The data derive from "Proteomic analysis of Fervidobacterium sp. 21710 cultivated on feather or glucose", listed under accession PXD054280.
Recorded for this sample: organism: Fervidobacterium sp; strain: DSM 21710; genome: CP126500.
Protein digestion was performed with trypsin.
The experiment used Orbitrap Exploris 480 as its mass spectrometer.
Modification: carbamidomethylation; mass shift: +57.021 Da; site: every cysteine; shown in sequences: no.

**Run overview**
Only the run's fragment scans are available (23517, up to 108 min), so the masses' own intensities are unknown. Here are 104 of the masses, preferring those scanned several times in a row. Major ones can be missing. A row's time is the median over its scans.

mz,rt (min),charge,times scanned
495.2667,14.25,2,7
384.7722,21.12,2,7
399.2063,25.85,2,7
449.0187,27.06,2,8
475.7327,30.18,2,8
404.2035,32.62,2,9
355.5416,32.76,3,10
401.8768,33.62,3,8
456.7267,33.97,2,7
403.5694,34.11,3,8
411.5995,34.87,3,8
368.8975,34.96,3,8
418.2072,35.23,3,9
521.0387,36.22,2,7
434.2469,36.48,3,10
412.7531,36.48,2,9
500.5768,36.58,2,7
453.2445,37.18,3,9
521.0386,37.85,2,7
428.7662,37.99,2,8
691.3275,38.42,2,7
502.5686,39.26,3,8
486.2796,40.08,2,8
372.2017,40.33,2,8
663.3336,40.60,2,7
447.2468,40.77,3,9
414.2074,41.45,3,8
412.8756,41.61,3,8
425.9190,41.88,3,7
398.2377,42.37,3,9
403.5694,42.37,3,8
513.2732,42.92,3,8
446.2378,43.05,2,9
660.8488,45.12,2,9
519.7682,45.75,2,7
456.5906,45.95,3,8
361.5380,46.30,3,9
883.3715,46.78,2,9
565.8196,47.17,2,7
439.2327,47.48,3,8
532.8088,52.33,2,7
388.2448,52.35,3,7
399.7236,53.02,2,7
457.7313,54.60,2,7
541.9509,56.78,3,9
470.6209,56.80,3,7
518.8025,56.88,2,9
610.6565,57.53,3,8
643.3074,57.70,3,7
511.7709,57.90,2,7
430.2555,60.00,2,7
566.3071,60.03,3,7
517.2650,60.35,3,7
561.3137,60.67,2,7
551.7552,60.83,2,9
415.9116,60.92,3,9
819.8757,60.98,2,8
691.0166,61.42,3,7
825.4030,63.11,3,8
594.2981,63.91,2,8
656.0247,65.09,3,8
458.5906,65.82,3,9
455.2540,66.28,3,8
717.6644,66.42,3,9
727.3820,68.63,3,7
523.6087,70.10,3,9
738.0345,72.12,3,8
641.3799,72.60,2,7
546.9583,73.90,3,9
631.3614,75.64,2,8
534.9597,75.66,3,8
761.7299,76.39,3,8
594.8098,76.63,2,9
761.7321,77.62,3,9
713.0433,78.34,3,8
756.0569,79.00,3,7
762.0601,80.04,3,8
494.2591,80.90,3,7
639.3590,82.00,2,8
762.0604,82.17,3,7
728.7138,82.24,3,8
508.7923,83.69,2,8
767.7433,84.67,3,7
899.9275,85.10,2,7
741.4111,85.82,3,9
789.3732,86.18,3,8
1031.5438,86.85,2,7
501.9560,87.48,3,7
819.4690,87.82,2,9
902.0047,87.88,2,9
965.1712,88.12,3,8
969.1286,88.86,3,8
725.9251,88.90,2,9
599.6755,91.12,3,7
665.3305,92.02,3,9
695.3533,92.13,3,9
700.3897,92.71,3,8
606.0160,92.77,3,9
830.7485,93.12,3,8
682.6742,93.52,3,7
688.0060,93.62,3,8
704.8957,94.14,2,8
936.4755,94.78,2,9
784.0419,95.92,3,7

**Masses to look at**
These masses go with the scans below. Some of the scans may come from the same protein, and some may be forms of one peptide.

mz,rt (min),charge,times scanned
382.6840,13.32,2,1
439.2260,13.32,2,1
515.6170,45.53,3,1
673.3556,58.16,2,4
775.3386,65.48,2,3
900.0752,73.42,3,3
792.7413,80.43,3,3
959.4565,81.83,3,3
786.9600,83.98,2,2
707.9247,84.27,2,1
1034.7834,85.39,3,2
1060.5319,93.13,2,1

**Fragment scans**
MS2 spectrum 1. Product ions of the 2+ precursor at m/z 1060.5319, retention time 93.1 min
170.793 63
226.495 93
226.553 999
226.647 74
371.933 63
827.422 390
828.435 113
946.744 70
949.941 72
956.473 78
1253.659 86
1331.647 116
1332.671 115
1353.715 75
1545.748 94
Sequence: VYAAGLDVFEVEPPTDELR
Confidence in the match: tentative, 60%
Fragment annotation: 827.422 (y_7), 956.473 (y_8), 1331.647 (y_11), 1545.748 (y_13)

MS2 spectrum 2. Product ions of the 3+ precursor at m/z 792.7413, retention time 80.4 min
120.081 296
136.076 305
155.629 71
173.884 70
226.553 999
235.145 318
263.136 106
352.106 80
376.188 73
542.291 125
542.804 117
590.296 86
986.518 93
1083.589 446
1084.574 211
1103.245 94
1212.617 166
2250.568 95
Sequence: VYAAGLDVFEVEPPTDELRQK
Confidence in the match: tentative, 60%
Fragment annotation: 986.518 (y_8), 1083.589 (y_9), 542.291 (y_9++), 1212.617 (y_10), 263.136 (b_2), 235.145 (a_2), 120.081 (imm. F), 136.076 (imm. Y)

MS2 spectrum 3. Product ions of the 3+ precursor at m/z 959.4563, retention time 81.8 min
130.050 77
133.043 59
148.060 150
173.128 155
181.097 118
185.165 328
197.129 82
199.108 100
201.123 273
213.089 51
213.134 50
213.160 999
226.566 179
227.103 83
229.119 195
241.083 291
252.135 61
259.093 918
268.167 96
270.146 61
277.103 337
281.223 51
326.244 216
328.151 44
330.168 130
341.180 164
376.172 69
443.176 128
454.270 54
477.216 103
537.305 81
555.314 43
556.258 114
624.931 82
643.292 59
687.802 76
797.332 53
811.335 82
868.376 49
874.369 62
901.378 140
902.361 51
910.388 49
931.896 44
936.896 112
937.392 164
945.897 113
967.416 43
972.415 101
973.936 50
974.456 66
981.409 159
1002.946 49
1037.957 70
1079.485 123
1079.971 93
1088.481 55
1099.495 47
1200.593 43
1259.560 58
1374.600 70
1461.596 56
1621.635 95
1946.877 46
Sequence: VLLPETDLSCAKDAADSCPTAAITVEE
Confidence in the match: good, 90%
Fragment annotation: 148.060 (y_1), 277.103 (y_2), 376.172 (y_3), 477.216 (y_4), 213.160 (b_2), 326.244 (b_3), 1946.877 (b_18), 973.936 (b_18++), 130.050 (y_1-H2O), 259.093 (y_2-H2O), 1099.495 (b_21-H2O++), 185.165 (a_2), 173.128 (int LS-CO), 181.097 (int PT-H2O), 199.108 (int PT), 201.123 (int LS), 227.103 (int PE), 229.119 (int DL), 252.135 (int PTA-H2O), 270.146 (int PTA), 328.151 (int PET), 330.168 (int TDL), 341.180 (int PTAA), 443.176 (int PETD), 555.314 (int PTAAIT), 556.258 (int PETDL), 643.292 (int PETDLS), 133.043 (imm. C(cam))

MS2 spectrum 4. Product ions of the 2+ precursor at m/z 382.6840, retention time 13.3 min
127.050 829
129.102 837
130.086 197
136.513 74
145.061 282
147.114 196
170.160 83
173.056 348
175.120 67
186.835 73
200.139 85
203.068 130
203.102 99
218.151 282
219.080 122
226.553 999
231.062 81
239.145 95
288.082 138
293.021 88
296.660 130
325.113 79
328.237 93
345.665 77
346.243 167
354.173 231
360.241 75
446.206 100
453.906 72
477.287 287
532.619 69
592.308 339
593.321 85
Sequence: GDDMKAK
Confidence in the match: firm, 99%
Fragment annotation: 147.114 (y_1), 218.151 (y_2), 346.243 (y_3), 477.287 (y_4), 239.145 (y_4++), 592.308 (y_5), 296.660 (y_5++), 354.173 (y_6++), 173.056 (b_2), 288.082 (b_3), 129.102 (y_1-H2O), 130.086 (y_1-NH3), 200.139 (y_2-H2O), 328.237 (y_3-H2O), 345.665 (y_6-NH3++), 145.061 (a_2), 203.068 (int DD-CO), 231.062 (int DD), 446.206 (int DMKA)

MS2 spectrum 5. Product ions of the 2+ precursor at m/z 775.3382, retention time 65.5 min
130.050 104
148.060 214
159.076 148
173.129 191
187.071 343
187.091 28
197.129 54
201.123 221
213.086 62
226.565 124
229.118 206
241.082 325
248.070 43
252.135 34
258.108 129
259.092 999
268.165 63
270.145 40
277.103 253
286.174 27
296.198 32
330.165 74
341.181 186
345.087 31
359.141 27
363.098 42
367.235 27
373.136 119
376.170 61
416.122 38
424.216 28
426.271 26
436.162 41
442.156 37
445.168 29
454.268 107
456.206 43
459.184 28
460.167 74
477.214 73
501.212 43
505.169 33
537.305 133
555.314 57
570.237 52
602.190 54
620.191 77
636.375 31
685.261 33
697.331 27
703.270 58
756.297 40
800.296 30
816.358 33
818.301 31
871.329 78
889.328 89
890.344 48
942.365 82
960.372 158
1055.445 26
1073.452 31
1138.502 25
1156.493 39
Compared with scan 3, the neutral mass is about 1326.69 Da lighter. Shared peaks include scan 3's y_1, y_2, y_3 and y_4. Moved by the same mass: that scan's b_18 to 620.191 (b_6 here).
Sequence: DAADSCPTAAITVEE
Confidence in the match: firm, 99%
Fragment annotation: 148.060 (y_1), 277.103 (y_2), 376.170 (y_3), 477.214 (y_4), 187.071 (b_2), 258.108 (b_3), 373.136 (b_4), 460.167 (b_5), 620.191 (b_6), 818.301 (b_8), 889.328 (b_9), 960.372 (b_10), 1073.452 (b_11), 130.050 (y_1-H2O), 259.092 (y_2-H2O), 442.156 (b_5-H2O), 602.190 (b_6-H2O), 800.296 (b_8-H2O), 871.329 (b_9-H2O), 942.365 (b_10-H2O), 1055.445 (b_11-H2O), 1156.493 (b_12-H2O), 159.076 (a_2), 173.129 (int TV-CO), 201.123 (int TV), 229.118 (int VE), 248.070 (int SC), 252.135 (int PTA-H2O), 268.165 (int AIT-H2O), 270.145 (int PTA), 286.174 (int AIT), 330.165 (int TVE), 341.181 (int PTAA), 345.087 (int DSC-H2O), 359.141 (int CPT), 363.098 (int DSC), 454.268 (int PTAAI), 555.314 (int PTAAIT)

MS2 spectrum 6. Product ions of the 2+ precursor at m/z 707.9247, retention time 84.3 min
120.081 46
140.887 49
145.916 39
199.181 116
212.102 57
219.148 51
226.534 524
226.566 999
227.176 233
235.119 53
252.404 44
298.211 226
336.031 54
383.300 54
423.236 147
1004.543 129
Sequence: LLALPNVVATPHIG
Confidence in the match: good, 90%
Fragment annotation: 423.236 (y_4), 1004.543 (y_10), 227.176 (b_2), 298.211 (b_3), 199.181 (a_2)

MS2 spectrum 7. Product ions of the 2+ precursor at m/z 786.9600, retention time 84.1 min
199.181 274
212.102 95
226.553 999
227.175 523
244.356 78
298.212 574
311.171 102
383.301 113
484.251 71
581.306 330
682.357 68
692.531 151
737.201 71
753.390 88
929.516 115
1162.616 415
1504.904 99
Relative to scan 6, the neutral mass is about 158.07 Da heavier. Recurring here: that scan's b_2 and b_3. Shifted by that mass: that scan's y_4 to 581.306 (y_6 here), y_10 to 1162.616 (y_12 here).
Sequence: LLALPNVVATPHIGAS
Confidence in the match: good, 90%
Fragment annotation: 484.251 (y_5), 581.306 (y_6), 682.357 (y_7), 753.390 (y_8), 1162.616 (y_12), 227.175 (b_2), 298.212 (b_3), 199.181 (a_2), 212.102 (int PN), 311.171 (int PNV)

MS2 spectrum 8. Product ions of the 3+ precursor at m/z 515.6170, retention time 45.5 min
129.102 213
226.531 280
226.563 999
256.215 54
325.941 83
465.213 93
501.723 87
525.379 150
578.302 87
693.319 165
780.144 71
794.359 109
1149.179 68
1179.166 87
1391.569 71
Sequence: AKVLLPETDLSCAK
Confidence in the match: good, 90%
Fragment annotation: 465.213 (y_4), 578.302 (y_5), 693.319 (y_6), 794.359 (y_7), 525.379 (b_5), 129.102 (y_1-H2O), 501.723 (y_9-H2O++)

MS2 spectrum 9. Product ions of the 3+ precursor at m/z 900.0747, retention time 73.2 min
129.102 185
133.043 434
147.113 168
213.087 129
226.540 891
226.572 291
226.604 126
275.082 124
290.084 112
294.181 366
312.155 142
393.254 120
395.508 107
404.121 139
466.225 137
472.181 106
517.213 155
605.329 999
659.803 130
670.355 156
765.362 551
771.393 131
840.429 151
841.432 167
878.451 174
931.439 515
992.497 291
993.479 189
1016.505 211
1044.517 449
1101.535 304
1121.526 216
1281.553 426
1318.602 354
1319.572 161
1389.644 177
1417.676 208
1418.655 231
Sequence: VRVDEATCIGCGVCENLCPDVFK
Confidence in the match: firm, 99%
Fragment annotation: 147.113 (y_1), 294.181 (y_2), 393.254 (y_3), 605.329 (y_5), 765.362 (y_6), 878.451 (y_7), 992.497 (y_8), 1121.526 (y_9), 1281.553 (y_10), 670.355 (b_6), 771.393 (b_7), 931.439 (b_8), 466.225 (b_8++), 1044.517 (b_9), 1101.535 (b_10), 1318.602 (b_12), 659.803 (b_12++), 1417.676 (b_13), 129.102 (y_1-H2O), 213.087 (int PD), 275.082 (int GCG), 290.084 (int CE), 312.155 (int PDV), 517.213 (int CENL), 133.043 (imm. C(cam))

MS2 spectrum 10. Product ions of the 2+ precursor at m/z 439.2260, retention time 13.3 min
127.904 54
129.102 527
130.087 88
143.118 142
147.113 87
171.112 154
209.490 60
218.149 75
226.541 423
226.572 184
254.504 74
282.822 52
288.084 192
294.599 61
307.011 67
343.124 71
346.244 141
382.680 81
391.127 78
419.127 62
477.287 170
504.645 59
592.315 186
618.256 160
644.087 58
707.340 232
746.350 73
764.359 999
Against scan 4, this peptide measures about 113.08 Da heavier. Shared peaks include that scan's y_1, y_2, y_3, y_4 and y_5.
Sequence: LGDDMKAK
Confidence in the match: firm, 99%
Fragment annotation: 147.113 (y_1), 218.149 (y_2), 346.244 (y_3), 477.287 (y_4), 592.315 (y_5), 707.340 (y_6), 764.359 (y_7), 382.680 (y_7++), 171.112 (b_2), 129.102 (y_1-H2O), 130.087 (y_1-NH3), 746.350 (y_7-H2O), 143.118 (a_2), 288.084 (int GDD)

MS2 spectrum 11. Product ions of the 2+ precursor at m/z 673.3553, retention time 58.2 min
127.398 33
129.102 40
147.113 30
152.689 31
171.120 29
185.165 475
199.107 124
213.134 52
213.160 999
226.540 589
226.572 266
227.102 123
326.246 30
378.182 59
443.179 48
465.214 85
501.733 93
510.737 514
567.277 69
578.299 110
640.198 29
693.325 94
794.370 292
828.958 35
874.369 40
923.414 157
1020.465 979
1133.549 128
Relative to scan 8, this peptide measures about 199.13 Da lighter. Shared peaks include that scan's y_4, y_5, y_6 and y_7. Shifted by that mass: that scan's b_5 to 326.246 (b_3 here).
Sequence: VLLPETDLSCAK
Confidence in the match: firm, 99%
Fragment annotation: 147.113 (y_1), 378.182 (y_3), 465.214 (y_4), 578.299 (y_5), 693.325 (y_6), 794.370 (y_7), 923.414 (y_8), 1020.465 (y_9), 510.737 (y_9++), 1133.549 (y_10), 567.277 (y_10++), 213.160 (b_2), 326.246 (b_3), 129.102 (y_1-H2O), 501.733 (y_9-H2O++), 185.165 (a_2), 199.107 (int PE-CO), 227.102 (int PE), 443.179 (int PETD)

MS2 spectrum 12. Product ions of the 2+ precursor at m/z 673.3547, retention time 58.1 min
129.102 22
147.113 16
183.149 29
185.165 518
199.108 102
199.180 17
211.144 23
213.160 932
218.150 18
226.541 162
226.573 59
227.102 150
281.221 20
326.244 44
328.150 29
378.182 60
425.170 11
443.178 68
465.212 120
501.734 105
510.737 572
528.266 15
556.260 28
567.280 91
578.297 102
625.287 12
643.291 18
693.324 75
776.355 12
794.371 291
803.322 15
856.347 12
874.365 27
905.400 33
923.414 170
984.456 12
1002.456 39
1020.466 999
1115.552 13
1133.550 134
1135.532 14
The same precursor as scan 11 and at about the same time. The peaks in common include that scan's y_5, y_6, y_7, y_8, y_9, y_9++, y_10 and y_10++.
Sequence: VLLPETDLSCAK
Confidence in the match: firm, 99%
Fragment annotation: 147.113 (y_1), 218.150 (y_2), 378.182 (y_3), 465.212 (y_4), 578.297 (y_5), 693.324 (y_6), 794.371 (y_7), 923.414 (y_8), 1020.466 (y_9), 510.737 (y_9++), 1133.550 (y_10), 567.280 (y_10++), 213.160 (b_2), 326.244 (b_3), 129.102 (y_1-H2O), 776.355 (y_7-H2O), 905.400 (y_8-H2O), 1002.456 (y_9-H2O), 501.734 (y_9-H2O++), 185.165 (a_2), 183.149 (int LP-CO), 199.108 (int PE-CO), 211.144 (int LP), 227.102 (int PE), 328.150 (int PET), 443.178 (int PETD), 556.260 (int PETDL), 643.291 (int PETDLS)

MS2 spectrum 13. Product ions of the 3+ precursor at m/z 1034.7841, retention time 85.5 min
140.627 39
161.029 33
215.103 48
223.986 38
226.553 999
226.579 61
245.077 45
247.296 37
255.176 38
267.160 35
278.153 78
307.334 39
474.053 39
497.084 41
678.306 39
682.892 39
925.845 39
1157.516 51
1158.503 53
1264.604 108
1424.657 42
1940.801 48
Sequence: VDEATCIGCGVCENLCPDVFKLGDDMK
Confidence in the match: tentative, 60%
Fragment annotation: 278.153 (y_2), 678.306 (y_6), 1264.604 (y_11), 1424.657 (y_12), 1157.516 (y_20++), 215.103 (b_2)

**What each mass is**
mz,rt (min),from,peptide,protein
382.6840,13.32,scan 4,GDDMKAK,Ferredoxin (A0A172T4G9)
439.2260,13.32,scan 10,LGDDMKAK,Ferredoxin (A0A172T4G9)
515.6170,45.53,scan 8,AKVLLPETDLSCAK,Ferredoxin (A0A172T4G9)
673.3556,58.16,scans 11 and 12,VLLPETDLSCAK,Ferredoxin (A0A172T4G9)
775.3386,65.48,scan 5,DAADSCPTAAITVEE,Ferredoxin (A0A172T4G9)
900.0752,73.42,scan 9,VRVDEATCIGCGVCENLCPDVFK,Ferredoxin (A0A172T4G9)
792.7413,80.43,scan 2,VYAAGLDVFEVEPPTDELRQK (uncertain),"3-phosphoglycerate dehydrogenase (A0A172T2Z7), if the peptide is right"
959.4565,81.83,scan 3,VLLPETDLSCAKDAADSCPTAAITVEE,Ferredoxin (A0A172T4G9)
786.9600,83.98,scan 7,LLALPNVVATPHIGAS,3-phosphoglycerate dehydrogenase (A0A172T2Z7)
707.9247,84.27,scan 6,LLALPNVVATPHIG,3-phosphoglycerate dehydrogenase (A0A172T2Z7)
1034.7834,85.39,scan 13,VDEATCIGCGVCENLCPDVFKLGDDMK (uncertain),"Ferredoxin (A0A172T4G9), if the peptide is right"
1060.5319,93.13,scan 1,VYAAGLDVFEVEPPTDELR (uncertain),"3-phosphoglycerate dehydrogenase (A0A172T2Z7), if the peptide is right"

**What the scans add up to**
- Scans 3, 4, 5, 8, 9, 10, 11 and 12: 7 peptides of Ferredoxin (ENT72_01195, A0A172T4G9, Fervidobacterium pennivorans). These scans cover residues 3-60 of its 60 residues. Scan 13 may belong here too.
- Scans 6 and 7: 2 peptides of 3-phosphoglycerate dehydrogenase (ENT72_04320, A0A172T2Z7, Fervidobacterium pennivorans). These scans cover residues 266-281 of its 302 residues. Scans 1 and 2 may belong here too.